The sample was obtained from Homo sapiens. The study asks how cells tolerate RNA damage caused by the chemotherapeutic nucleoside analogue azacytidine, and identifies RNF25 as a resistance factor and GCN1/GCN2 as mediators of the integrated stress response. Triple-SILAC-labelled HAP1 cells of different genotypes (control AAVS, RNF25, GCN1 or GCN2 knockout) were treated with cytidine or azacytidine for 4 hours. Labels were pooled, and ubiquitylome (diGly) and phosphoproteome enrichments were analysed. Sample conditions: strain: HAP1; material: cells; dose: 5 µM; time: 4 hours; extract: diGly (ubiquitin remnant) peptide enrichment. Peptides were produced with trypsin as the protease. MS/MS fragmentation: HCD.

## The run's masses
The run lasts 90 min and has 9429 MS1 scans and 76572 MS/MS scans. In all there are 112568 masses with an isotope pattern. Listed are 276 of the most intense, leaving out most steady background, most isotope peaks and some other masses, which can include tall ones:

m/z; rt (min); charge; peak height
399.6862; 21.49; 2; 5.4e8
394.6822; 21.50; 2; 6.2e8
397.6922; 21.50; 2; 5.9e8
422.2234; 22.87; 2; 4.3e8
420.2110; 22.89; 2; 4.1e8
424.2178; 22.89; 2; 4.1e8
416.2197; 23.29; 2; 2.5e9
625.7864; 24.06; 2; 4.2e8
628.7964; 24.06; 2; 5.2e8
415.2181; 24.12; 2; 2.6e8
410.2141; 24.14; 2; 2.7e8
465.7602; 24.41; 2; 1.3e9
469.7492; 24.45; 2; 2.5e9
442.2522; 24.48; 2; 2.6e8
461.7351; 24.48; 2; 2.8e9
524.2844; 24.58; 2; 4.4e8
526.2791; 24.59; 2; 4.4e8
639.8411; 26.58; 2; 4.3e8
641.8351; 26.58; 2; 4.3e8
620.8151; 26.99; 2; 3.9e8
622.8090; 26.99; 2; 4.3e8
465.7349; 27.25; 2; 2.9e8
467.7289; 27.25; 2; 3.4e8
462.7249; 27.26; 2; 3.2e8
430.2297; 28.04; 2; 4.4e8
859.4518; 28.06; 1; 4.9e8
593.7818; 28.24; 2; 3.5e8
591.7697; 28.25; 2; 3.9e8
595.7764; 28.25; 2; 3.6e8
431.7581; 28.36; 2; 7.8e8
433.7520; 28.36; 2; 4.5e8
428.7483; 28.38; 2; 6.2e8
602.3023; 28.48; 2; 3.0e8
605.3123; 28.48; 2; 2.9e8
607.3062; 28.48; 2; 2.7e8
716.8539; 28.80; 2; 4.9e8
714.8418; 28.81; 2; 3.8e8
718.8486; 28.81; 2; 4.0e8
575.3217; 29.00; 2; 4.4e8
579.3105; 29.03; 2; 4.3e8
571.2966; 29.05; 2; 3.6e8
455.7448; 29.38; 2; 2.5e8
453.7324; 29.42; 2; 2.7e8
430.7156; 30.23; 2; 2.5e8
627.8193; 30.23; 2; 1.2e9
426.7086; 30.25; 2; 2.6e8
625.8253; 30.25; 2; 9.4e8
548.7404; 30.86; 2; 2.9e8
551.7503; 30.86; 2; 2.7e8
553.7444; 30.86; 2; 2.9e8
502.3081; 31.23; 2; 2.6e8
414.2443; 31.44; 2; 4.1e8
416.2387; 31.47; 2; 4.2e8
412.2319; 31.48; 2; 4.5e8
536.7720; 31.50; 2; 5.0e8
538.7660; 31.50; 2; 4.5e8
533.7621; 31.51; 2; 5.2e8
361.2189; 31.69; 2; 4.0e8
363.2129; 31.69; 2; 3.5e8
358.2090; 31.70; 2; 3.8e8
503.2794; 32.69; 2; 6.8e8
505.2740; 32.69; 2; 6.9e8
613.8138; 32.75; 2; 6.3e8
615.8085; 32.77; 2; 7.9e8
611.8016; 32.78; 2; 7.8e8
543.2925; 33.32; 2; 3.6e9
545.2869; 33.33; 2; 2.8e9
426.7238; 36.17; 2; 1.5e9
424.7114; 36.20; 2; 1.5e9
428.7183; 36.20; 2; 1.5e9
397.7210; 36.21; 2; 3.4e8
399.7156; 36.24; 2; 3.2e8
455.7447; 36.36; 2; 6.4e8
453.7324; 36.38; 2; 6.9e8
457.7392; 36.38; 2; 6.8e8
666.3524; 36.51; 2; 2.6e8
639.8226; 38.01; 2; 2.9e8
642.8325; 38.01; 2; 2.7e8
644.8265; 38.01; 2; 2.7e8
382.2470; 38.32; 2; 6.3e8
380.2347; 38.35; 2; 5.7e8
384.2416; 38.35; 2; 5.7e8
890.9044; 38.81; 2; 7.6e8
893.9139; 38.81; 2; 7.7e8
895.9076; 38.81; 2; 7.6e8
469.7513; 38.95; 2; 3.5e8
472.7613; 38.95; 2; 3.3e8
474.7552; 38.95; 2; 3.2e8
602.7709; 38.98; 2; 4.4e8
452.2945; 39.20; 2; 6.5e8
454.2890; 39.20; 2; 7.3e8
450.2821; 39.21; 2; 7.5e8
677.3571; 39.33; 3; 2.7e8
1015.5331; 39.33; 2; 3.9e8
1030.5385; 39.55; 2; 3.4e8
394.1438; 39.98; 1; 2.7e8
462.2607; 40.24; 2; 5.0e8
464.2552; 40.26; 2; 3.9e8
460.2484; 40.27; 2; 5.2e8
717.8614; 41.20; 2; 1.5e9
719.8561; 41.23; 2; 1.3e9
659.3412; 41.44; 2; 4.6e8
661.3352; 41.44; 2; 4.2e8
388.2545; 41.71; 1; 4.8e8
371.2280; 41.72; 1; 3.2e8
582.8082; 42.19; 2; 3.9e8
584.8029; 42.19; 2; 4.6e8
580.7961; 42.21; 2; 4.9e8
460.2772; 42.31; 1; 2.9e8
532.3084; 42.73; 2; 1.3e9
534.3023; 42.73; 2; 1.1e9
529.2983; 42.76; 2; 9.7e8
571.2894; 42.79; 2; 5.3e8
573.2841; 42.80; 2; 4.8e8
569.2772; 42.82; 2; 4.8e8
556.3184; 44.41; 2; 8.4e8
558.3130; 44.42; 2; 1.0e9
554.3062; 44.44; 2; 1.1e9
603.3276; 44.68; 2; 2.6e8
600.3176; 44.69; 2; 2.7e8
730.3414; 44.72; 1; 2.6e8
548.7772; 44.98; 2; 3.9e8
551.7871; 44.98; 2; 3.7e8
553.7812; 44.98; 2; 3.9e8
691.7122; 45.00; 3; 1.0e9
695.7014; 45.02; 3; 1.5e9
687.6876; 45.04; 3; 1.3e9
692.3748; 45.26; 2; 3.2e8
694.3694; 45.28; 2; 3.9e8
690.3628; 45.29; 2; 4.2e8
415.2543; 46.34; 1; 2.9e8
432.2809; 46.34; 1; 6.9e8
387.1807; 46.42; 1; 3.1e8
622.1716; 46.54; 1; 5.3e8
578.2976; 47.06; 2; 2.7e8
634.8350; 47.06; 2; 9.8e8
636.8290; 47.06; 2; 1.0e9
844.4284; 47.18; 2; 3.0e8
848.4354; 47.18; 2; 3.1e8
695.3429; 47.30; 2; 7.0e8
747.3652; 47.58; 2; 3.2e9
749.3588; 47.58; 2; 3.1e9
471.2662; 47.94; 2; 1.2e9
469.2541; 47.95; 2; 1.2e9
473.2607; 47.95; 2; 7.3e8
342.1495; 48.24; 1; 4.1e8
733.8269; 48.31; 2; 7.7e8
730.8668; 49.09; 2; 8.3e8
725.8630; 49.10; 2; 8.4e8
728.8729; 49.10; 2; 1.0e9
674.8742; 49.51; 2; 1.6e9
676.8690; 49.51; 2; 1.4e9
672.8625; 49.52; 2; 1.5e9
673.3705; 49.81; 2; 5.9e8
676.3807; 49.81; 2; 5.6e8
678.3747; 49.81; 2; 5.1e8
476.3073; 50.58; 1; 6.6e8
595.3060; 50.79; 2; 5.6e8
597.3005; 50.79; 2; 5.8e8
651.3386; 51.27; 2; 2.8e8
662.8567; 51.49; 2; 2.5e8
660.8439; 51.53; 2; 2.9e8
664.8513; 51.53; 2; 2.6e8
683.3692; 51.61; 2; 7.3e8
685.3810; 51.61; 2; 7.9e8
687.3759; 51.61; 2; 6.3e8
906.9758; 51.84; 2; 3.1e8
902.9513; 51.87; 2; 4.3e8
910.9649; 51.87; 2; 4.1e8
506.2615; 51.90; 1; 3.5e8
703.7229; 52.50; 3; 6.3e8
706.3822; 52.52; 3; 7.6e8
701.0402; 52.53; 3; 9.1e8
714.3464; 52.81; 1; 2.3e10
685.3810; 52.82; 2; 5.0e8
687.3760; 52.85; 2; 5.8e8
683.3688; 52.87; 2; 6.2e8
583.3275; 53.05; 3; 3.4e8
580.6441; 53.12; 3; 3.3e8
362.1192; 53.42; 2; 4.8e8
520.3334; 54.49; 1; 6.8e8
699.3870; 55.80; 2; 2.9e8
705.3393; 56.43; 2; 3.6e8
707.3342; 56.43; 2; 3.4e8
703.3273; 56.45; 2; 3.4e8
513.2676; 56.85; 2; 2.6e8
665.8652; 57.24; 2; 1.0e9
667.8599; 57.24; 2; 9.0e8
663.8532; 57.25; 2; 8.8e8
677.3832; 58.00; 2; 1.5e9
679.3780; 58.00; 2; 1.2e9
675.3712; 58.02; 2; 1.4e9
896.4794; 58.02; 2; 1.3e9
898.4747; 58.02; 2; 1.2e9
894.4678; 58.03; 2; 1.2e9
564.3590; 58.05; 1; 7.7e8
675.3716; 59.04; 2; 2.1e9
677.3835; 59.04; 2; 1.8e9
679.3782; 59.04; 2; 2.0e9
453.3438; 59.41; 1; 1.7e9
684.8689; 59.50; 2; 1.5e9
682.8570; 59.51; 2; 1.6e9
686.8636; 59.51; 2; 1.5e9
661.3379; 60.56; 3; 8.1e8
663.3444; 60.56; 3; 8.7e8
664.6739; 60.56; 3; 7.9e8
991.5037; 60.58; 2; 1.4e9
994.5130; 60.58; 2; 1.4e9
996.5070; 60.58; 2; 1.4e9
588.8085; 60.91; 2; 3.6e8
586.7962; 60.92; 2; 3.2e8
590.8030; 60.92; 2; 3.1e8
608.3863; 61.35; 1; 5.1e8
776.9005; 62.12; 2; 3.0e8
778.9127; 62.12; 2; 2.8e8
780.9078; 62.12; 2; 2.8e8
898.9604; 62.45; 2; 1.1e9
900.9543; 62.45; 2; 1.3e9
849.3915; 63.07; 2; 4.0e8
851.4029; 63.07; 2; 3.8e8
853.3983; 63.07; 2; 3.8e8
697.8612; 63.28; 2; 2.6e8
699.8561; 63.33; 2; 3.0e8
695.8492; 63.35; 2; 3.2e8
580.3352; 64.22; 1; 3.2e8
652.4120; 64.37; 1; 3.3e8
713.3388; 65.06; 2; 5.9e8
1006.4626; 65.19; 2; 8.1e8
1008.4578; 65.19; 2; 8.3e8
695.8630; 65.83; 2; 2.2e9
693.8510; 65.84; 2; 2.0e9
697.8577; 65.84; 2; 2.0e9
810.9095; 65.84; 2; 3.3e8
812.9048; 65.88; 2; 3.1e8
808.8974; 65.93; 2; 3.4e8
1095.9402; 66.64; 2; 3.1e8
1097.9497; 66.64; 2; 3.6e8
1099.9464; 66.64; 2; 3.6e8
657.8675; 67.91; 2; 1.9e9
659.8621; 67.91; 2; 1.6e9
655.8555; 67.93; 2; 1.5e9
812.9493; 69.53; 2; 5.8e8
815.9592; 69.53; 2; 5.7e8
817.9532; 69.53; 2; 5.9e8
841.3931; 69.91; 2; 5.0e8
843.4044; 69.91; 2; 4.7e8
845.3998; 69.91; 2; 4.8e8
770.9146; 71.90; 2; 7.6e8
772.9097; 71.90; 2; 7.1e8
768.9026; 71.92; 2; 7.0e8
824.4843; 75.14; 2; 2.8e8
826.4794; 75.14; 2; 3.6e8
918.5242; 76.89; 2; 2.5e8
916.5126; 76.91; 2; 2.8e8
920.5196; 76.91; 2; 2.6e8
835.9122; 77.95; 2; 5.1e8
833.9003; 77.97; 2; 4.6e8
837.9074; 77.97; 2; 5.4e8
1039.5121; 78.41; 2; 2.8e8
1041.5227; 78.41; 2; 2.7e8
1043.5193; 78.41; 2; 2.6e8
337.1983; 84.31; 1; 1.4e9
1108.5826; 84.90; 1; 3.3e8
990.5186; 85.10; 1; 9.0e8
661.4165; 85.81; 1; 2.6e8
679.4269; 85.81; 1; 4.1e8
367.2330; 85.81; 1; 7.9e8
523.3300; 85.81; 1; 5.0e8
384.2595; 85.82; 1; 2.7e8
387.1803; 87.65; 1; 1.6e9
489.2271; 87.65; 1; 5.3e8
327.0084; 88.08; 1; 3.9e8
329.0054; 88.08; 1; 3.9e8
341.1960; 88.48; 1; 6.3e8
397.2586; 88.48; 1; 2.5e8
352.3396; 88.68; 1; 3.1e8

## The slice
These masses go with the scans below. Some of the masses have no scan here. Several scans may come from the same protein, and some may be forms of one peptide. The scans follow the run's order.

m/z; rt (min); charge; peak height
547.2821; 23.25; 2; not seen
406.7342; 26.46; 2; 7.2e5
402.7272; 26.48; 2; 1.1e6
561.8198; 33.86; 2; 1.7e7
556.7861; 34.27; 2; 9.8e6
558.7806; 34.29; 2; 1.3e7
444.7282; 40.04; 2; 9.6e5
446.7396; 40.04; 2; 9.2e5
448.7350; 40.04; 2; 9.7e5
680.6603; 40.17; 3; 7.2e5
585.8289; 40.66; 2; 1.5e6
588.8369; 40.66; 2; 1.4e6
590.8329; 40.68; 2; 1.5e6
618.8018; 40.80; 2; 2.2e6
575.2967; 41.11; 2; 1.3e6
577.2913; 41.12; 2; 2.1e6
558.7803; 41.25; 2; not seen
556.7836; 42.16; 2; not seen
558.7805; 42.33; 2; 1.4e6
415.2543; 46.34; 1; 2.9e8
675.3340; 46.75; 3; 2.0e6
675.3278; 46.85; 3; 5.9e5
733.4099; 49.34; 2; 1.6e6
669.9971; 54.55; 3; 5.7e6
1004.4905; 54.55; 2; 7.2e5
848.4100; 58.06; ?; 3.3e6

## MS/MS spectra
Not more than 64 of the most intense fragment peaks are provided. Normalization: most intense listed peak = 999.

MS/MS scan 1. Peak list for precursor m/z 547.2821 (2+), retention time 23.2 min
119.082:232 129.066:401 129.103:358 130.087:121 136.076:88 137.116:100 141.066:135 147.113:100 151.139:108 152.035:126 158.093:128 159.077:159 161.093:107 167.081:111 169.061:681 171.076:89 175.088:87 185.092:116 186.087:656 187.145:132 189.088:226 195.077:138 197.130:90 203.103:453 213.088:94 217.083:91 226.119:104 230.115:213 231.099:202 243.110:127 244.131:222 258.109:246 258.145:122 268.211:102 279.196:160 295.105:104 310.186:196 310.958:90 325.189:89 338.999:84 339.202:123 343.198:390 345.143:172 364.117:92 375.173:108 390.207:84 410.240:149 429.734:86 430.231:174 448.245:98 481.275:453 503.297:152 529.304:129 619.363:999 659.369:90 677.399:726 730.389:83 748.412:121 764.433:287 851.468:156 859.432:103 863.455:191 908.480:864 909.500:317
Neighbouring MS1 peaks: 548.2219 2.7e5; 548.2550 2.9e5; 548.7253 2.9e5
Fragment ions: [(151.139, "y1"), (279.196, "y2"), (410.240, "y3"), (481.275, "y4"), (677.399, "y6"), (339.202, "y6++"), (764.433, "y7"), (851.468, "y8"), (908.480, "y9"), (186.087, "b2"), (243.110, "b3"), (169.061, "b2-NH3"), (158.093, "a2")]
Shortlist:
#1 GQGSSPVAMQK[Label:2H(4)] | secure, 99%

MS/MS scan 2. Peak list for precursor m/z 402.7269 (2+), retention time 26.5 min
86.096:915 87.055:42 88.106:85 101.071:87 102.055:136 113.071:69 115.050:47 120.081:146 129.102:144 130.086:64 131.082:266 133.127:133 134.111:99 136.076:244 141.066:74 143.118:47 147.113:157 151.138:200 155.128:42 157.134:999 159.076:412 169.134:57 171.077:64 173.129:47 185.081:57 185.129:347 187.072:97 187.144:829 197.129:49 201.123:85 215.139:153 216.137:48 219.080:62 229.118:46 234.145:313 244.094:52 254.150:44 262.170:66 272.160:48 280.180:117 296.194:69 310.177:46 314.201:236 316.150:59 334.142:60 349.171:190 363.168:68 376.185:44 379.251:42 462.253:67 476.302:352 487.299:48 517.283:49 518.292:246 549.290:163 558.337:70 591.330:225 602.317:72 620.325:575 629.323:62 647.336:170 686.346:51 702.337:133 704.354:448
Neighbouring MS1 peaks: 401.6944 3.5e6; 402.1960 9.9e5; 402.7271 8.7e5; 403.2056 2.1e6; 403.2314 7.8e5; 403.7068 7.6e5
Fragment ions: [(147.113, "y1"), (234.145, "y2"), (349.171, "y3"), (462.253, "y4"), (549.290, "y5"), (620.325, "y6"), (185.129, "b2"), (129.102, "y1-H2O"), (130.086, "y1-NH3"), (216.137, "y2-H2O"), (602.317, "y6-H2O"), (157.134, "a2"), (254.150, "LAS-H2O internal"), (272.160, "LAS internal"), (316.150, "SID internal"), (86.096, "imm L/I")]
Shortlist:
#1 ALASIDSK | secure, 99%

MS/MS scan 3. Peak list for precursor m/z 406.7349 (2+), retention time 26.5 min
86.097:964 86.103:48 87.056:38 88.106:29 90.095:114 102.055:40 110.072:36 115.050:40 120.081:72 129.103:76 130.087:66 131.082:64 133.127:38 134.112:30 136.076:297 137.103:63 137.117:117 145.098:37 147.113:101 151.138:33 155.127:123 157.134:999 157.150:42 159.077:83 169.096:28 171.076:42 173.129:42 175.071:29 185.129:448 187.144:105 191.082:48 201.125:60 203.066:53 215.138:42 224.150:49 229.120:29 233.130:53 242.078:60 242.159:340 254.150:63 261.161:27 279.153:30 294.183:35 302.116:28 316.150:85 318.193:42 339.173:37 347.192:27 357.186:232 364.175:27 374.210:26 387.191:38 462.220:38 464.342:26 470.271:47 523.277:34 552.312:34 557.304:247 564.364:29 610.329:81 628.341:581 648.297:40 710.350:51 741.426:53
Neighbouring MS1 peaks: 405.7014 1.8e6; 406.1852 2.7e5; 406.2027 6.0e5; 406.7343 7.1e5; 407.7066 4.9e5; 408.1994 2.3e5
Against scan 2, the neutral mass is about 8.02 Da heavier. Recurring here: scan 2's b2. Moved by the same mass: scan 2's y1 to 155.127, y2 to 242.159, y3 to 357.186, y4 to 470.271, y5 to 557.304.
Fragment ions: [(155.127, "y1"), (242.159, "y2"), (357.186, "y3"), (470.271, "y4"), (557.304, "y5"), (279.153, "y5++"), (628.341, "y6"), (741.426, "y7"), (185.129, "b2"), (137.117, "y1-H2O"), (224.150, "y2-H2O"), (339.173, "y3-H2O"), (610.329, "y6-H2O"), (157.134, "a2"), (131.082, "AS-CO internal"), (159.077, "AS internal"), (173.129, "SI-CO internal"), (175.071, "DS-CO internal"), (201.125, "SI internal"), (203.066, "DS internal"), (229.120, "ID internal"), (316.150, "SID internal"), (86.097, "imm L/I")]
Shortlist:
#1 ALASIDSK[Label:13C(6)15N(2)] | secure, 99%

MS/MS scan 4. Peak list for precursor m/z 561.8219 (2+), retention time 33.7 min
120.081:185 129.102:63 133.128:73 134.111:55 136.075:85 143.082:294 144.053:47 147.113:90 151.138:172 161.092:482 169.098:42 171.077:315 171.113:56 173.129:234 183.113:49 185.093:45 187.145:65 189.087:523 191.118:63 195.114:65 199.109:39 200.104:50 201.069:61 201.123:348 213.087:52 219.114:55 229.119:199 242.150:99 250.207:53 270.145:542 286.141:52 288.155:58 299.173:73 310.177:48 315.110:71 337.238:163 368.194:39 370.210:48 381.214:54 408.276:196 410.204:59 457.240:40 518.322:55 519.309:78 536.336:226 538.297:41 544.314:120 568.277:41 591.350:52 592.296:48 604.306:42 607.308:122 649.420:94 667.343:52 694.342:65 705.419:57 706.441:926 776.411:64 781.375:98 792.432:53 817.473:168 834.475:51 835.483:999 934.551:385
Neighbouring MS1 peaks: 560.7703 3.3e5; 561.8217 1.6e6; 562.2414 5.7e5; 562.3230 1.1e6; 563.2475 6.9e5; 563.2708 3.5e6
Fragment ions: [(151.138, "y1"), (250.207, "y2"), (337.238, "y3"), (408.276, "y4"), (536.336, "y5"), (649.420, "y6"), (706.441, "y7"), (835.483, "y8"), (934.551, "y9"), (189.087, "b2"), (288.155, "b3"), (133.128, "y1-H2O"), (134.111, "y1-NH3"), (518.322, "y5-H2O"), (519.309, "y5-NH3"), (817.473, "y8-H2O"), (171.077, "b2-H2O"), (270.145, "b3-H2O"), (161.092, "a2"), (171.113, "GI internal"), (173.129, "TV-CO internal"), (183.113, "TV-H2O internal"), (200.104, "QA internal"), (201.123, "TV internal"), (229.119, "VE internal"), (242.150, "IQ internal"), (286.141, "VEG internal"), (299.173, "GIQ internal"), (370.210, "GIQA internal")]
Shortlist:
#1 STVEGIQASVK[Label:2H(4)] | secure, 99%

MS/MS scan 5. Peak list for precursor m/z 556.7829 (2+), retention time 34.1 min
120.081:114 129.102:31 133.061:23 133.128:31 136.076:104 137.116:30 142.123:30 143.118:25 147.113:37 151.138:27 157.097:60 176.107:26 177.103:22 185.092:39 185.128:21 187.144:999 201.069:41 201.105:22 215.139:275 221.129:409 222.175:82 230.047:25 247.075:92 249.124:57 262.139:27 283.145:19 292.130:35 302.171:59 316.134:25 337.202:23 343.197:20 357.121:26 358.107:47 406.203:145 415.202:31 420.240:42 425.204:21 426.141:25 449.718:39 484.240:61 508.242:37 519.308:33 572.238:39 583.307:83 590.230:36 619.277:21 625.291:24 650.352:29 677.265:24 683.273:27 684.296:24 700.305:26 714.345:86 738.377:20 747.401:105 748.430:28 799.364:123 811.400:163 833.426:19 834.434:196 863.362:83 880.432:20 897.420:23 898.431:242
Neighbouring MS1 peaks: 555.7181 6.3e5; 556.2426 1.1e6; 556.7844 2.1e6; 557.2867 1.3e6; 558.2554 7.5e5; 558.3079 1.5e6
Fragment ions: [(151.138, "y1"), (222.175, "y2"), (337.202, "y3"), (484.240, "y4"), (583.307, "y5"), (714.345, "y6"), (811.400, "y7"), (406.203, "y7++"), (898.431, "y8"), (449.718, "y8++"), (215.139, "b2"), (302.171, "b3"), (133.128, "y1-H2O"), (420.240, "y4-CH4SO"), (519.308, "y5-CH4SO"), (650.352, "y6-CH4SO"), (747.401, "y7-CH4SO"), (834.434, "y8-CH4SO"), (187.144, "a2"), (157.097, "SP-CO internal"), (185.092, "SP internal"), (316.134, "SPM internal"), (415.202, "SPMV internal"), (590.230, "PMVM[Oxidation]D internal")]
Shortlist:
#1 TISPMVM[Oxidation]DAK[Label:2H(4)] | secure, 99%

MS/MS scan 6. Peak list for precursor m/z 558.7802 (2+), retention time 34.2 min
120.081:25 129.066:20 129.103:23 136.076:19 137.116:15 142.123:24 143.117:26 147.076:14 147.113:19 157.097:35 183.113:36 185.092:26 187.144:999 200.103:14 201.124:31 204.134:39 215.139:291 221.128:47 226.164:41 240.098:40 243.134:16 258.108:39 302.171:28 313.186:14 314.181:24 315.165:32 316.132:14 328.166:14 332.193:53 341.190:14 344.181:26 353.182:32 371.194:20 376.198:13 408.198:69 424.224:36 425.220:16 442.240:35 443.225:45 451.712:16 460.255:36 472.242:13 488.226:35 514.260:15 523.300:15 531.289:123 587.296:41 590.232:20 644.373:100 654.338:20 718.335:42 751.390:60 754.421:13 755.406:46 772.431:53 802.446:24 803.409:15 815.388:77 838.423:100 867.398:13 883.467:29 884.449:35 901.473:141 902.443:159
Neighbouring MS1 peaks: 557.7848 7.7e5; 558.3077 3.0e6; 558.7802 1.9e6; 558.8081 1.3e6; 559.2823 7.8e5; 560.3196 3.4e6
Compared with scan 5, the neutral mass is about 3.99 Da heavier. Shared peaks include that scan's b2 and b3. Shifted by that mass: scan 5's y2 to 226.164, y3 to 341.190, y4 to 488.226, y5 to 587.296, y6 to 718.335.
Fragment ions: [(226.164, "y2"), (341.190, "y3"), (488.226, "y4"), (587.296, "y5"), (718.335, "y6"), (815.388, "y7"), (408.198, "y7++"), (451.712, "y8++"), (215.139, "b2"), (302.171, "b3"), (137.116, "y1-H2O"), (523.300, "y5-CH4SO"), (654.338, "y6-CH4SO"), (751.390, "y7-CH4SO"), (376.198, "y7-CH4SO++"), (838.423, "y8-CH4SO"), (187.144, "a2"), (157.097, "SP-CO internal"), (183.113, "IS-H2O internal"), (185.092, "SP internal"), (201.124, "IS internal"), (316.132, "SPM internal"), (590.232, "PMVM[Oxidation]D internal")]
Shortlist:
#1 TISPMVM[Oxidation]DAK[Label:13C(6)15N(2)] | secure, 99%

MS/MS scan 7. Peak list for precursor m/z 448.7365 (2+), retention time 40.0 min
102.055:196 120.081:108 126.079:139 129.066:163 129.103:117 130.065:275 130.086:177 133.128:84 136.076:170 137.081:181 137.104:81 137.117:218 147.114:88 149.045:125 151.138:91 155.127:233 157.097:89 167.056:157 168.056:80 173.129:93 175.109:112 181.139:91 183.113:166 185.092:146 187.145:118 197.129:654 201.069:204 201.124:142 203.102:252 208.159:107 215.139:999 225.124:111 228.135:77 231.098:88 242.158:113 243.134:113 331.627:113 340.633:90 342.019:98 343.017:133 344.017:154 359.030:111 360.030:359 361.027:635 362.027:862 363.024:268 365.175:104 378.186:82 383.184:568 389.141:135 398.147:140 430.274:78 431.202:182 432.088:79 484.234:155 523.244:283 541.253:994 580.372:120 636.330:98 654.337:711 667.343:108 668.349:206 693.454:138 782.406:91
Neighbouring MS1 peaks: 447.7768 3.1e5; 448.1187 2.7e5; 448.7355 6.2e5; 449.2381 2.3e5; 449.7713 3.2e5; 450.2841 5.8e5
Fragment ions: [(155.127, "y1"), (383.184, "y2"), (484.234, "y3"), (541.253, "y4"), (654.337, "y5"), (243.134, "b2"), (137.117, "y1-H2O"), (365.175, "y2-H2O"), (523.244, "y4-H2O"), (636.330, "y5-H2O"), (225.124, "b2-H2O"), (102.055, "a1"), (215.139, "a2")]
Shortlist:
#1 EILGTC[+125.0477]K[+8.0142] | favoured, 70%
#2 ELIGTC[+125.0477]K[+8.0142] | outside chance, 15%
The I/L forms fit the peaks equally well.

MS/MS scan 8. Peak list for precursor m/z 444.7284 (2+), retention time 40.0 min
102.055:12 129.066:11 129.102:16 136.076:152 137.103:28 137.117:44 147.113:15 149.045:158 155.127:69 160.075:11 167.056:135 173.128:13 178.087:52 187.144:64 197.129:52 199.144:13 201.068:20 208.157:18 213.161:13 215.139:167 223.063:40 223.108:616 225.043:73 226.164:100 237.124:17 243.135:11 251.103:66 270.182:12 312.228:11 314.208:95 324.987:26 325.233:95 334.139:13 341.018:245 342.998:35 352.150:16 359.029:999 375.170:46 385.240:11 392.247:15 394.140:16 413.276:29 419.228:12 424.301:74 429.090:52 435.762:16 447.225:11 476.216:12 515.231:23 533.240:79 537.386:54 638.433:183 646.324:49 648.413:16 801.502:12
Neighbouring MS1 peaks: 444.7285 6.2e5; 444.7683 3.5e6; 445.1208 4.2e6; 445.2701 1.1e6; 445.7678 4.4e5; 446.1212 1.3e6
Fragment ions: [(147.113, "y1"), (375.170, "y2"), (476.216, "y3"), (533.240, "y4"), (646.324, "y5"), (243.135, "b2"), (129.102, "y1-H2O"), (515.231, "y4-H2O"), (102.055, "a1"), (215.139, "a2")]
Shortlist:
#1 EILGTC[+125.0477]K | favoured, 80%
#2 ELIGTC[+125.0477]K | outside chance, 10%
The I/L forms fit the peaks equally well.

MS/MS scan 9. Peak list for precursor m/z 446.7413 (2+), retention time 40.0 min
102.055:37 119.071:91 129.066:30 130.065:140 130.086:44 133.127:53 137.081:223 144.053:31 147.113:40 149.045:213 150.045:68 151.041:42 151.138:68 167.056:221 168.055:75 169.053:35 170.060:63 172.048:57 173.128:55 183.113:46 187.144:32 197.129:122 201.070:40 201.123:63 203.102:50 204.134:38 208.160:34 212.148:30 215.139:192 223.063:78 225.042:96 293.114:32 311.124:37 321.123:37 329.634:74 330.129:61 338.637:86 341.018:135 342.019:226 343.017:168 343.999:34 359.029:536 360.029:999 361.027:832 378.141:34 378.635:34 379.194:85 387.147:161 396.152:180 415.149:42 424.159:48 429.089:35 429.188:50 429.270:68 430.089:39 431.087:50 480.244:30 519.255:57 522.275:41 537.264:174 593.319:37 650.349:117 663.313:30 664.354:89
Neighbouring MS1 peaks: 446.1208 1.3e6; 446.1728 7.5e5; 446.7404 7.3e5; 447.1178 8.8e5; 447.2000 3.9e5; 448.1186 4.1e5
Fragment ions: [(151.138, "y1"), (379.194, "y2"), (480.244, "y3"), (537.264, "y4"), (650.349, "y5"), (133.127, "y1-H2O"), (519.255, "y4-H2O"), (102.055, "a1"), (215.139, "a2")]
Shortlist:
#1 EILGTC[+125.0477]K[+4.0251] | favoured, 70%
#2 ELIGTC[+125.0477]K[+4.0251] | outside chance, 15%
The I/L forms fit the peaks equally well.

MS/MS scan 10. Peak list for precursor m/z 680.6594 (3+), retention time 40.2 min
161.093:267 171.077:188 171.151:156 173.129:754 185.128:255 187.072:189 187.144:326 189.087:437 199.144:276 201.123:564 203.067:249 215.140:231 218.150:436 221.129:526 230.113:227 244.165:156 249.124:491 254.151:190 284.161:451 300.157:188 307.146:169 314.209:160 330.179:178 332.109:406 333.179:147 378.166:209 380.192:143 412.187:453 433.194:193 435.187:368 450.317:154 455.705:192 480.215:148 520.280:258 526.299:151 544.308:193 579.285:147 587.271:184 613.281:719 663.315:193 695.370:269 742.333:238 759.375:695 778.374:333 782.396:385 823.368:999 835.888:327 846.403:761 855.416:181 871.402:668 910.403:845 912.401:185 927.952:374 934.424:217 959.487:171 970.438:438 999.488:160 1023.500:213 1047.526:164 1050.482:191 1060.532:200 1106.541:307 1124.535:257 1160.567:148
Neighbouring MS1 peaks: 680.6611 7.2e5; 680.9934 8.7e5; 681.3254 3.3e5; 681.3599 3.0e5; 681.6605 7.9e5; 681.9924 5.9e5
Fragment ions: [(218.150, "y2"), (333.179, "y3"), (480.215, "y4"), (579.285, "y5"), (823.368, "y7"), (412.187, "y7++"), (910.403, "y8"), (455.705, "y8++"), (1023.500, "y9"), (1124.535, "y10"), (230.113, "b3"), (587.271, "b6"), (201.123, "y2-NH3"), (759.375, "y7-CH4SO"), (380.192, "y7-CH4SO++"), (846.403, "y8-CH4SO"), (959.487, "y9-CH4SO"), (1060.532, "y10-CH4SO"), (1106.541, "y10-H2O"), (999.488, "b9-H2O"), (332.109, "SDE internal"), (544.308, "LSK[GG]T internal")]
Shortlist:
#1 AASDELSK[GG]TISPM[Oxidation]VM[Oxidation]DAK | secure, 99%

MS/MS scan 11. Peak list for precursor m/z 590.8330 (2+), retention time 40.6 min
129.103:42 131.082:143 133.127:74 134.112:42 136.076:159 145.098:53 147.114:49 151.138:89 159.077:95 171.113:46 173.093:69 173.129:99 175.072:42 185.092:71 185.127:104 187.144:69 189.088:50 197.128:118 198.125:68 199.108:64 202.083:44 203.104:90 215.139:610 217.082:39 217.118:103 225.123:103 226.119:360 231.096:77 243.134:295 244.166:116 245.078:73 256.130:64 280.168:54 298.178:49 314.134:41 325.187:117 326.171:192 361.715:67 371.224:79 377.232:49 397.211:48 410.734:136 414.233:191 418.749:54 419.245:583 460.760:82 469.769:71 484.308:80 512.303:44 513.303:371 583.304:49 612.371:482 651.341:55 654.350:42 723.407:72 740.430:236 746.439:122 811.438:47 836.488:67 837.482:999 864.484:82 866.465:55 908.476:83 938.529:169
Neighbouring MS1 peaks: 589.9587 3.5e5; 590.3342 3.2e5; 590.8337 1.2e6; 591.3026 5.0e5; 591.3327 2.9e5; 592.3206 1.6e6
Fragment ions: [(185.127, "y1"), (414.233, "y4"), (513.303, "y5"), (612.371, "y6"), (740.430, "y7"), (837.482, "y8"), (419.245, "y8++"), (938.529, "y9"), (469.769, "y9++"), (243.134, "b2"), (397.211, "y4-NH3"), (298.178, "y6-NH3++"), (723.407, "y7-NH3"), (361.715, "y7-H2O++"), (410.734, "y8-NH3++"), (460.760, "y9-H2O++"), (225.123, "b2-H2O"), (326.171, "b3-H2O"), (651.341, "b6-NH3"), (908.476, "b9-NH3"), (215.139, "a2"), (131.082, "SA-CO internal"), (159.077, "SA internal"), (171.113, "TP-CO internal"), (198.125, "PQ-CO internal"), (199.108, "TP internal"), (226.119, "PQ internal"), (325.187, "PQV internal")]
Shortlist:
#1 ELTPQVVSAAR[Label:13C(6)15N(4)] | secure, 99%

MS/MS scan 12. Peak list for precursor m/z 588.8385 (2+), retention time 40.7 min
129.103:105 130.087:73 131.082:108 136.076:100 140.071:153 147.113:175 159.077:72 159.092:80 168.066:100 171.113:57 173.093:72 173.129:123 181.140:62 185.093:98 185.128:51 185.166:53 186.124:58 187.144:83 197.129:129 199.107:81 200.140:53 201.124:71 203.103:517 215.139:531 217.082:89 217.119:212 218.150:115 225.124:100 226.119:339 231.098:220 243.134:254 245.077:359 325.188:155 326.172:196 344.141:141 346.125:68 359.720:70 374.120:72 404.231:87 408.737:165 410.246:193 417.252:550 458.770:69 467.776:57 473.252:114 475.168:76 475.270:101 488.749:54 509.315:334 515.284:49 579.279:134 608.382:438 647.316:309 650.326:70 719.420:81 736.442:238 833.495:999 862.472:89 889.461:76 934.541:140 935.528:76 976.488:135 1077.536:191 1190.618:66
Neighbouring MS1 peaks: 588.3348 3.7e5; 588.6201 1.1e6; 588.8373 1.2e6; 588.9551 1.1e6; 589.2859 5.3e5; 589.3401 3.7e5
Against scan 11, the neutral mass is about 3.99 Da lighter. Shared peaks include that scan's b2. Moved by the same mass: scan 11's y1 to 181.140, y4 to 410.246, y5 to 509.315, y6 to 608.382, y7 to 736.442.
Fragment ions: [(181.140, "y1"), (410.246, "y4"), (509.315, "y5"), (608.382, "y6"), (736.442, "y7"), (833.495, "y8"), (417.252, "y8++"), (934.541, "y9"), (467.776, "y9++"), (243.134, "b2"), (719.420, "y7-NH3"), (359.720, "y7-H2O++"), (408.737, "y8-NH3++"), (458.770, "y9-H2O++"), (225.124, "b2-H2O"), (326.172, "b3-H2O"), (215.139, "a2"), (131.082, "SA-CO internal"), (159.077, "SA internal"), (171.113, "TP-CO internal"), (199.107, "TP internal"), (226.119, "PQ internal"), (325.188, "PQV internal")]
Shortlist:
#1 ELTPQVVSAAR[Label:13C(6)] | secure, 99%

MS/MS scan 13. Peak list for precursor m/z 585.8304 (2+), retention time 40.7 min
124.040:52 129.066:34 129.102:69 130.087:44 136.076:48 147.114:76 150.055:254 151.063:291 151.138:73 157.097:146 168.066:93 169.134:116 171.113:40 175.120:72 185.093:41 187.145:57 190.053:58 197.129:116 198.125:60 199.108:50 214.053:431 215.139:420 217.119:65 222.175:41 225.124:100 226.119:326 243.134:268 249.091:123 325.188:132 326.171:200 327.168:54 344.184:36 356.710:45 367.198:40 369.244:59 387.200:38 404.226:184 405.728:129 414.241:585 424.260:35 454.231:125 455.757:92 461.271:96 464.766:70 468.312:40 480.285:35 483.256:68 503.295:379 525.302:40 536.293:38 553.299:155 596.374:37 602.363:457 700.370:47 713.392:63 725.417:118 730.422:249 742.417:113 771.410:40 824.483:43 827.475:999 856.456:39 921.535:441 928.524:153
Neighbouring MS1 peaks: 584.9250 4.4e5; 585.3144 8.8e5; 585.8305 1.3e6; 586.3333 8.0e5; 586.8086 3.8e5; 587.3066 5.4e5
Against scan 12, the neutral mass is about 6.02 Da lighter. Recurring here: that scan's b2. Moved by the same mass: scan 12's y1 to 175.120, y4 to 404.226, y5 to 503.295, y6 to 602.363, y7 to 730.422.
Fragment ions: [(175.120, "y1"), (404.226, "y4"), (503.295, "y5"), (602.363, "y6"), (730.422, "y7"), (827.475, "y8"), (414.241, "y8++"), (928.524, "y9"), (464.766, "y9++"), (243.134, "b2"), (344.184, "b3"), (387.200, "y4-NH3"), (713.392, "y7-NH3"), (356.710, "y7-H2O++"), (405.728, "y8-NH3++"), (455.757, "y9-H2O++"), (225.124, "b2-H2O"), (326.171, "b3-H2O"), (215.139, "a2"), (171.113, "TP-CO internal"), (198.125, "PQ-CO internal"), (199.108, "TP internal"), (226.119, "PQ internal"), (325.188, "PQV internal"), (327.168, "TPQ internal")]
Shortlist:
#1 ELTPQVVSAAR | secure, 99%

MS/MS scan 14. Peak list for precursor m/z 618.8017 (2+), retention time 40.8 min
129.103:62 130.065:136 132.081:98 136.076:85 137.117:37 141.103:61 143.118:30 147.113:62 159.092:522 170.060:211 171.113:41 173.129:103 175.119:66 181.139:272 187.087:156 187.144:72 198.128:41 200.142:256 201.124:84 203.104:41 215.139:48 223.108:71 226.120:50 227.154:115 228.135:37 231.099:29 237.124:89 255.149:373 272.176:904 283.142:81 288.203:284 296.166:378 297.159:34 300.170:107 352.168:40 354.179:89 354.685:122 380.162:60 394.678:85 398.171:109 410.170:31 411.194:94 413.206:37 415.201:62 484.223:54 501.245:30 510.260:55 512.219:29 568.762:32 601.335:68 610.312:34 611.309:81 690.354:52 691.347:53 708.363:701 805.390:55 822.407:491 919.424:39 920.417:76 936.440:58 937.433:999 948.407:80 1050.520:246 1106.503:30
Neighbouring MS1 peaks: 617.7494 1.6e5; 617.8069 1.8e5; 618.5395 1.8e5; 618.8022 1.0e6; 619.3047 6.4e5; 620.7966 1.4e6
Fragment ions: [(181.139, "y1"), (296.166, "y2"), (411.194, "y3"), (510.260, "y4"), (611.309, "y5"), (708.363, "y6"), (354.685, "y6++"), (822.407, "y7"), (937.433, "y8"), (1050.520, "y9"), (300.170, "b2"), (415.201, "b3"), (690.354, "y6-H2O"), (919.424, "y8-H2O"), (512.219, "b4-NH3"), (272.176, "a2"), (173.129, "TV-CO internal"), (201.124, "TV internal"), (413.206, "PTVD internal"), (159.092, "imm W")]
Shortlist:
#1 WIDNPTVDDR[Label:13C(6)] | secure, 99%

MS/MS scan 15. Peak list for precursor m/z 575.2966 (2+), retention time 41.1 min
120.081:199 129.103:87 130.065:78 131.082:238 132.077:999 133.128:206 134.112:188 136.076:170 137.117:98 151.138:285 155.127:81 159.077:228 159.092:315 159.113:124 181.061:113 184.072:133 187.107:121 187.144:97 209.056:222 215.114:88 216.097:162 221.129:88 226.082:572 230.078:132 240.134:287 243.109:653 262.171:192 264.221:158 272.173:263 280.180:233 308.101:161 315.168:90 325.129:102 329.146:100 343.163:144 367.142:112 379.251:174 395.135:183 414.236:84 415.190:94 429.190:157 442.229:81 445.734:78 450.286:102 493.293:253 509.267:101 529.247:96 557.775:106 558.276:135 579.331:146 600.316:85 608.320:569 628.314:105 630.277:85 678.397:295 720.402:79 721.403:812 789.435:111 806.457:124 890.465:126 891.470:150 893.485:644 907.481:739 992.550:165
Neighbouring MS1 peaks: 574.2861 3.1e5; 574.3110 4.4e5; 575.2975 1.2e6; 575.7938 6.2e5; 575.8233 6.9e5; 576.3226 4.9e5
Fragment ions: [(151.138, "y1"), (280.180, "y2"), (379.251, "y3"), (493.293, "y4"), (608.320, "y5"), (721.403, "y6"), (907.481, "y7"), (243.109, "b2"), (429.190, "b3"), (133.128, "y1-H2O"), (134.112, "y1-NH3"), (262.171, "y2-H2O"), (890.465, "y7-NH3"), (445.734, "y7-NH3++"), (509.267, "y8-H2O++"), (226.082, "b2-NH3"), (215.114, "a2"), (230.078, "DN internal"), (329.146, "DNV internal"), (343.163, "IDN internal"), (442.229, "IDNV internal"), (159.092, "imm W")]
Shortlist:
#1 NQWIDNVEK[Label:2H(4)] | secure, 99%

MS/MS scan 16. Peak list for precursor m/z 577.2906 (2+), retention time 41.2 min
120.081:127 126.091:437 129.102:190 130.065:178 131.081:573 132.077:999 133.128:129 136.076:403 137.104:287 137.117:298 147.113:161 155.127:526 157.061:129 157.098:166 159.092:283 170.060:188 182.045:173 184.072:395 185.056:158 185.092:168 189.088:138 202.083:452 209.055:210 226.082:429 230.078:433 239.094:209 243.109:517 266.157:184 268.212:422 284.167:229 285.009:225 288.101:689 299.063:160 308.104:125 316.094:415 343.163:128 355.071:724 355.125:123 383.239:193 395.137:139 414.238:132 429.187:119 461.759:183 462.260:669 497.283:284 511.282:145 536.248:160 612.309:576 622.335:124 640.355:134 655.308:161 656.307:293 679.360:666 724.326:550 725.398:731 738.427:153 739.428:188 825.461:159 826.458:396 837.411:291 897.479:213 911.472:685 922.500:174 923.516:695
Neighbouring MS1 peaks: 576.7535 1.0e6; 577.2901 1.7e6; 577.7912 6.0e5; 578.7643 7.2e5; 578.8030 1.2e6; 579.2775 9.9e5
Compared with scan 15, the neutral mass is about 3.99 Da heavier. Recurring here: that scan's b2 and b3. Shifted by that mass: that scan's y1 to 155.127, y2 to 284.167, y3 to 383.239, y4 to 497.283, y5 to 612.309.
Fragment ions: [(155.127, "y1"), (284.167, "y2"), (383.239, "y3"), (497.283, "y4"), (612.309, "y5"), (725.398, "y6"), (911.472, "y7"), (243.109, "b2"), (429.187, "b3"), (137.117, "y1-H2O"), (266.157, "y2-H2O"), (226.082, "b2-NH3"), (343.163, "IDN internal"), (159.092, "imm W")]
Shortlist:
#1 NQWIDNVEK[Label:13C(6)15N(2)] | secure, 99%

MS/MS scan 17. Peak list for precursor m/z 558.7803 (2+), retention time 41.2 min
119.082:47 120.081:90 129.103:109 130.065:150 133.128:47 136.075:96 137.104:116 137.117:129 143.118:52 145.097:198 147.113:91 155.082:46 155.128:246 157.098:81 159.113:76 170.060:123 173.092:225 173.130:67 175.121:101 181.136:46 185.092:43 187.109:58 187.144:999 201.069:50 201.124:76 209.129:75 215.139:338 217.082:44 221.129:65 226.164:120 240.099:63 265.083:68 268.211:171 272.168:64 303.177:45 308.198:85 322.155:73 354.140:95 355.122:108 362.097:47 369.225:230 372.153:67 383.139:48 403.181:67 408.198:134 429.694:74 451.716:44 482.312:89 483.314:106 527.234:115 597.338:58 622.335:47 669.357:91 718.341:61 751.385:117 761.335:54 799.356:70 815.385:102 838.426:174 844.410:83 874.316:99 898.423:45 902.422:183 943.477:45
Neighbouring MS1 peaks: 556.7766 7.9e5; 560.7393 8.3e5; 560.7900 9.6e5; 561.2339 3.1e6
The same precursor as scan 6, but 7 min later. A modification may sit on another residue here, which would move the fragments between the two sites. The peaks in common include that scan's b2, y2, y6, y7, y7++ and y8++.
Fragment ions: [(155.128, "y1"), (226.164, "y2"), (718.341, "y6"), (815.385, "y7"), (408.198, "y7++"), (902.422, "y8"), (451.716, "y8++"), (215.139, "b2"), (137.117, "y1-H2O"), (838.426, "y8-CH4SO"), (187.144, "a2")]
Shortlist:
#1 TISPM[Oxidation]VMDAK[Label:13C(6)15N(2)] | uncertain, 50%
#2 TISPMVM[Oxidation]DAK[Label:13C(6)15N(2)] | uncertain, 45%
The peaks do not settle the modification site.

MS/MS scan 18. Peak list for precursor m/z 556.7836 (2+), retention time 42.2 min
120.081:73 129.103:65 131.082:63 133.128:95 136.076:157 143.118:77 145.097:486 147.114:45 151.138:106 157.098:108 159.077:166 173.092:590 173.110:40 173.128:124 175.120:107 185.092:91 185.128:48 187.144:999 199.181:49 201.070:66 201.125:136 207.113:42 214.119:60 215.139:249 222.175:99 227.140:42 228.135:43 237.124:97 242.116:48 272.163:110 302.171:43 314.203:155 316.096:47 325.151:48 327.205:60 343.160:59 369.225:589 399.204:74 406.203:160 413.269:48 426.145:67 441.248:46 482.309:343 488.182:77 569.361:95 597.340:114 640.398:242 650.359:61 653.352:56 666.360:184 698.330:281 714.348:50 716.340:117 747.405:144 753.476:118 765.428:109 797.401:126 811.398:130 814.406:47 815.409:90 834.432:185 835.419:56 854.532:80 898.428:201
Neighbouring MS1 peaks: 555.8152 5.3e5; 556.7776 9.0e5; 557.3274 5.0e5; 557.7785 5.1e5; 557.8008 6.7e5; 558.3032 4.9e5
Fragment ions: [(151.138, "y1"), (222.175, "y2"), (714.348, "y6"), (811.398, "y7"), (406.203, "y7++"), (898.428, "y8"), (215.139, "b2"), (302.171, "b3"), (133.128, "y1-H2O"), (747.405, "y7-CH4SO"), (834.432, "y8-CH4SO"), (187.144, "a2")]
Shortlist:
#1 TISPMVM[Oxidation]DAK[Label:2H(4)] | outside chance, 25%
#2 TISPM[Oxidation]VMDAK[Label:2H(4)] | outside chance, 25%
The peaks do not settle the modification site.

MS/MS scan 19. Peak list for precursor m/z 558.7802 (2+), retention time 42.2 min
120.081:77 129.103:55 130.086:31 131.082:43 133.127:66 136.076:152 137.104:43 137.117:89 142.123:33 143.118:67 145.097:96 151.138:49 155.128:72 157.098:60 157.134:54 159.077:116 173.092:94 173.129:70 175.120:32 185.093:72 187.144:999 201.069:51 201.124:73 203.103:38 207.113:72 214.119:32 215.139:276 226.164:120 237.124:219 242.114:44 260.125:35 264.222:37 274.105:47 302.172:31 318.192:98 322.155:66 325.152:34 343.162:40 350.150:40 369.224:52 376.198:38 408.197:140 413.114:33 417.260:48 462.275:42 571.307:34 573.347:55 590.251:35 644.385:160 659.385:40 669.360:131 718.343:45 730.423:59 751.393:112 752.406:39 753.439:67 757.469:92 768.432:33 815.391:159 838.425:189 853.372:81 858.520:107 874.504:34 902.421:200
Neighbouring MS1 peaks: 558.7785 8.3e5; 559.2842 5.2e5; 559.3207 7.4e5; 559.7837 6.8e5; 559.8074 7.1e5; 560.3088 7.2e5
Same precursor as scan 6, but 8 min later. A modification may sit on another residue here, which would move the fragments between the two sites. Recurring here: that scan's b2, b3, y2, y6, y7 and y7++.
Fragment ions: [(155.128, "y1"), (226.164, "y2"), (571.307, "y5"), (718.343, "y6"), (815.391, "y7"), (408.197, "y7++"), (902.421, "y8"), (215.139, "b2"), (302.172, "b3"), (137.117, "y1-H2O"), (751.393, "y7-CH4SO"), (376.198, "y7-CH4SO++"), (838.425, "y8-CH4SO"), (187.144, "a2")]
Shortlist:
#1 TISPM[Oxidation]VMDAK[Label:13C(6)15N(2)] | favoured, 80%
#2 TISPMVM[Oxidation]DAK[Label:13C(6)15N(2)] | outside chance, 15%
The peaks do not settle the modification site.

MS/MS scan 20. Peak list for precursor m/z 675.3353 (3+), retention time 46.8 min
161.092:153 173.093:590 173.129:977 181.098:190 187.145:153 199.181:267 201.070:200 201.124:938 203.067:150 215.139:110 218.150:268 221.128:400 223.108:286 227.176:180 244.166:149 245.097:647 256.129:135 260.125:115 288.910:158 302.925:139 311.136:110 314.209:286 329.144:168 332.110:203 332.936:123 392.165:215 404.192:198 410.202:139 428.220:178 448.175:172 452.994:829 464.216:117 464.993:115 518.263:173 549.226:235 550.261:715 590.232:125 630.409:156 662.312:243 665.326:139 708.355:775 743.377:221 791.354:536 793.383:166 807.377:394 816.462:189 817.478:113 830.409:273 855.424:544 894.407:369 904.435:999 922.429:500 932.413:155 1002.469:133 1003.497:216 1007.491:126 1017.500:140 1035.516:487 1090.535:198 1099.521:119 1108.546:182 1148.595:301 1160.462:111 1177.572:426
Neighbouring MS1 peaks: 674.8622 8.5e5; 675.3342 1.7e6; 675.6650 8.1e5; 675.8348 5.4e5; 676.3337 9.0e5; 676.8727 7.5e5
Relative to scan 10, the neutral mass is about 15.97 Da lighter. Recurring here: scan 10's y2. Shifted by that mass, divided by the ion's charge: scan 10's y7 to 807.377, y7++ to 404.192, y10 to 1108.546.
Fragment ions: [(218.150, "y2"), (464.216, "y4"), (807.377, "y7"), (404.192, "y7++"), (894.407, "y8"), (1007.491, "y9"), (1108.546, "y10"), (1017.500, "b9"), (201.124, "y2-NH3"), (743.377, "y7-CH4SO"), (830.409, "y8-CH4SO"), (1090.535, "y10-H2O")]
Shortlist:
#1 AASDELSK[GG]TISPM[Oxidation]VMDAK | favoured, 80%
#2 AASDELSK[GG]TISPMVM[Oxidation]DAK | outside chance, 10%
The peaks do not settle the modification site.

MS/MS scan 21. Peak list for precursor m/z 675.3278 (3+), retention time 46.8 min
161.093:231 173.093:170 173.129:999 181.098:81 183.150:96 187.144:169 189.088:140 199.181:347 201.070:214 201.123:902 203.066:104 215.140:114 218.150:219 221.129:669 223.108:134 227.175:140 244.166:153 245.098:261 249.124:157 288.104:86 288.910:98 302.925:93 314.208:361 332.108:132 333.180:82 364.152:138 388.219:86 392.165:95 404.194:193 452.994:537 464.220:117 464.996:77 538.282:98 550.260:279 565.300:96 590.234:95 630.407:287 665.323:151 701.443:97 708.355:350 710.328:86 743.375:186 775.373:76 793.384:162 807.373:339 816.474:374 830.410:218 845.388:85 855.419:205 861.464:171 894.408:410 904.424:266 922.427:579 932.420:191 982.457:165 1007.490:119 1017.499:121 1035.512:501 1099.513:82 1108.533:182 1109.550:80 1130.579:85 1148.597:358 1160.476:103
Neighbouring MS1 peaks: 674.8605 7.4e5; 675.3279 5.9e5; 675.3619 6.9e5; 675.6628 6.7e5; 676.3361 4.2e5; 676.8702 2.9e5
Compared with scan 10, this peptide measures about 15.99 Da lighter. The peaks in common include that scan's y2 and y3. Shifted by that mass, divided by the ion's charge: scan 10's y4 to 464.220, y7 to 807.373, y7++ to 404.194, y8 to 894.408, y9 to 1007.490.
Fragment ions: [(218.150, "y2"), (333.180, "y3"), (464.220, "y4"), (710.328, "y6"), (807.373, "y7"), (404.194, "y7++"), (894.408, "y8"), (1007.490, "y9"), (1108.533, "y10"), (1017.499, "b9"), (1130.579, "b10"), (201.123, "y2-NH3"), (830.410, "y8-CH4SO"), (590.234, "PM[Oxidation]VMD internal")]
Shortlist:
#1 AASDELSK[GG]TISPM[Oxidation]VMDAK | probable, 85%
#2 AASDELSK[GG]TISPMVM[Oxidation]DAK | outside chance, 5%
The peaks do not settle the modification site.

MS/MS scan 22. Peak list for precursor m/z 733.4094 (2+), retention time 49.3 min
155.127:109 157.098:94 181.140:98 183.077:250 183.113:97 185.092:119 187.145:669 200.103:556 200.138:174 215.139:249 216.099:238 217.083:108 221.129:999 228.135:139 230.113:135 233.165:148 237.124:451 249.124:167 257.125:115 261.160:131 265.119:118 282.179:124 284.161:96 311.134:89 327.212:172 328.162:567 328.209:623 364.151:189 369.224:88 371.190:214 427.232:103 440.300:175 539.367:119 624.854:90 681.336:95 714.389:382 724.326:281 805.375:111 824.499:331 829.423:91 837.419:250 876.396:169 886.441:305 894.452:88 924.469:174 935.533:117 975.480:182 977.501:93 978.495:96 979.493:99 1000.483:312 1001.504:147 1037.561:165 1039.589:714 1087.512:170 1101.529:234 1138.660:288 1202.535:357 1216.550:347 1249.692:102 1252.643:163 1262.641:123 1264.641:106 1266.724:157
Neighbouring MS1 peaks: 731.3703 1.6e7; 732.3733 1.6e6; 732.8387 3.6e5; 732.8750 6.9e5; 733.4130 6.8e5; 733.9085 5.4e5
Fragment ions: [(155.127, "y1"), (327.212, "y3"), (440.300, "y4"), (539.367, "y5"), (824.499, "y8"), (1039.589, "y10"), (1138.660, "y11"), (1266.724, "y12"), (200.103, "b2"), (328.162, "b3"), (427.232, "b4"), (935.533, "y9-NH3"), (1249.692, "y12-NH3"), (624.854, "y12-H2O++"), (183.077, "b2-NH3"), (311.134, "b3-NH3"), (681.336, "b7-H2O")]
Shortlist:
#1 AQQVSQGLDVLTAK[Label:13C(6)15N(2)] | secure, 99%

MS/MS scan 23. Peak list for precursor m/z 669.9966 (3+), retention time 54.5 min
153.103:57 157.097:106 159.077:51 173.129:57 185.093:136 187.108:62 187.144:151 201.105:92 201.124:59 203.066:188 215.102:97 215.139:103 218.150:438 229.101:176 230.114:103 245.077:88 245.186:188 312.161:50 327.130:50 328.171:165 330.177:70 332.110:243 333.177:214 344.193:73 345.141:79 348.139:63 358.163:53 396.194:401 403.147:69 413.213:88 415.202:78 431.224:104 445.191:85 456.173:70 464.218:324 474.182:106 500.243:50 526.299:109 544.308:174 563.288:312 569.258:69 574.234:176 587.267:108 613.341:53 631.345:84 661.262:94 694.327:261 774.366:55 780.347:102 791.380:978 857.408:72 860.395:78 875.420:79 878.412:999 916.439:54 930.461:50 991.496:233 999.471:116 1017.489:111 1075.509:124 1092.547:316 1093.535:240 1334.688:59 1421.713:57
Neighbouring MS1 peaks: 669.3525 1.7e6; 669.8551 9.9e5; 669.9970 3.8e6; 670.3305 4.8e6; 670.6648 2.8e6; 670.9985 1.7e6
Against scan 21, this peptide measures about 15.99 Da lighter. The peaks in common include that scan's b9, y2, y3 and y4. Shifted by that mass, divided by the ion's charge: scan 21's y6 to 694.327, y7 to 791.380, y7++ to 396.194, y8 to 878.412, y9 to 991.496.
Fragment ions: [(218.150, "y2"), (333.177, "y3"), (464.218, "y4"), (563.288, "y5"), (694.327, "y6"), (791.380, "y7"), (396.194, "y7++"), (878.412, "y8"), (991.496, "y9"), (1092.547, "y10"), (1334.688, "y11"), (1421.713, "y12"), (230.114, "b3"), (345.141, "b4"), (474.182, "b5"), (587.267, "b6"), (916.439, "b8"), (1017.489, "b9"), (201.124, "y2-NH3"), (860.395, "y8-H2O"), (1075.509, "y10-NH3"), (327.130, "b4-H2O"), (456.173, "b5-H2O"), (569.258, "b6-H2O"), (999.471, "b9-H2O"), (500.243, "b9-H2O++"), (157.097, "SP-CO internal"), (159.077, "AS internal"), (185.093, "SP internal"), (187.144, "TI-CO internal"), (201.105, "PM-CO internal"), (203.066, "SD internal"), (215.139, "TI internal"), (229.101, "PM internal"), (245.077, "DE internal"), (328.171, "PMV internal"), (330.177, "SK[GG] internal"), (332.110, "SDE internal"), (344.193, "K[GG]T internal"), (358.163, "DEL internal"), (403.147, "ASDE internal"), (413.213, "SK[GG]T-H2O internal"), (415.202, "SPMV internal"), (431.224, "SK[GG]T internal"), (445.191, "SDEL internal"), (544.308, "LSK[GG]T internal"), (574.234, "PMVMD internal")]
Shortlist:
#1 AASDELSK[GG]TISPMVMDAK | secure, 99%

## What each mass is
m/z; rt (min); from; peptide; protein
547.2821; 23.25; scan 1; GQGSSPVAMQK[Label:2H(4)]; VCL
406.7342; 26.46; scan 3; ALASIDSK[Label:13C(6)15N(2)]; VCL
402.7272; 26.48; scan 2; ALASIDSK; VCL
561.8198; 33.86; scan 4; STVEGIQASVK[Label:2H(4)]; VCL
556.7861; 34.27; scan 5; TISPMVM[Oxidation]DAK[Label:2H(4)]; VCL
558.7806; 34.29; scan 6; TISPMVM[Oxidation]DAK[Label:13C(6)15N(2)]; VCL
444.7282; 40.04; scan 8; EILGTC[+125.0477]K (I or L uncertain); VCL (or a close relative)
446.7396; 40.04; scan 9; EILGTC[+125.0477]K[+4.0251] (I or L uncertain); VCL (or a close relative)
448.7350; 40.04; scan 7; EILGTC[+125.0477]K[+8.0142] (I or L uncertain); VCL (or a close relative)
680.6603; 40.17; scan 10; AASDELSK[GG]TISPM[Oxidation]VM[Oxidation]DAK; VCL
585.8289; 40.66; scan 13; ELTPQVVSAAR; VCL
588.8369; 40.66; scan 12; ELTPQVVSAAR[Label:13C(6)]; VCL
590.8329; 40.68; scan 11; ELTPQVVSAAR[Label:13C(6)15N(4)]; VCL
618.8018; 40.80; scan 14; WIDNPTVDDR[Label:13C(6)]; VCL
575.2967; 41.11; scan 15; NQWIDNVEK[Label:2H(4)]; VCL
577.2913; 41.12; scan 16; NQWIDNVEK[Label:13C(6)15N(2)]; VCL
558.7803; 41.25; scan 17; TISPM[Oxidation]VMDAK[Label:13C(6)15N(2)] (site uncertain); VCL
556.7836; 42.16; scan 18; TISPMVM[Oxidation]DAK[Label:2H(4)] (only a guess); VCL, if the peptide is right
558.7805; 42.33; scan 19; TISPM[Oxidation]VMDAK[Label:13C(6)15N(2)] (site uncertain); VCL
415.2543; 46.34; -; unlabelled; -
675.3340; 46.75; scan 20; AASDELSK[GG]TISPM[Oxidation]VMDAK (site uncertain); VCL
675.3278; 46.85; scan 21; AASDELSK[GG]TISPM[Oxidation]VMDAK (site uncertain); VCL
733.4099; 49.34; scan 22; AQQVSQGLDVLTAK[Label:13C(6)15N(2)]; VCL
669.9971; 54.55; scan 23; AASDELSK[GG]TISPMVMDAK; VCL
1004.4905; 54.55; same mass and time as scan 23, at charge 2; AASDELSK[GG]TISPMVMDAK; VCL
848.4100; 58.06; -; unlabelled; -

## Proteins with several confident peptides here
- Scans 1, 2, 3, 4, 5, 6, 7, 8, 9, 10, 11, 12, 13, 14, 15, 16, 17, 19, 20, 21, 22 and 23: 10 peptides of Vinculin (VCL, P18206). These scans cover residues 269-276, 320-326, 342-366, 503-512, 656-666, 670-680, 700-708 and 785-802 of its 1134 residues. 1 of the peptides could also come from a close relative. Scan 18 may belong here too.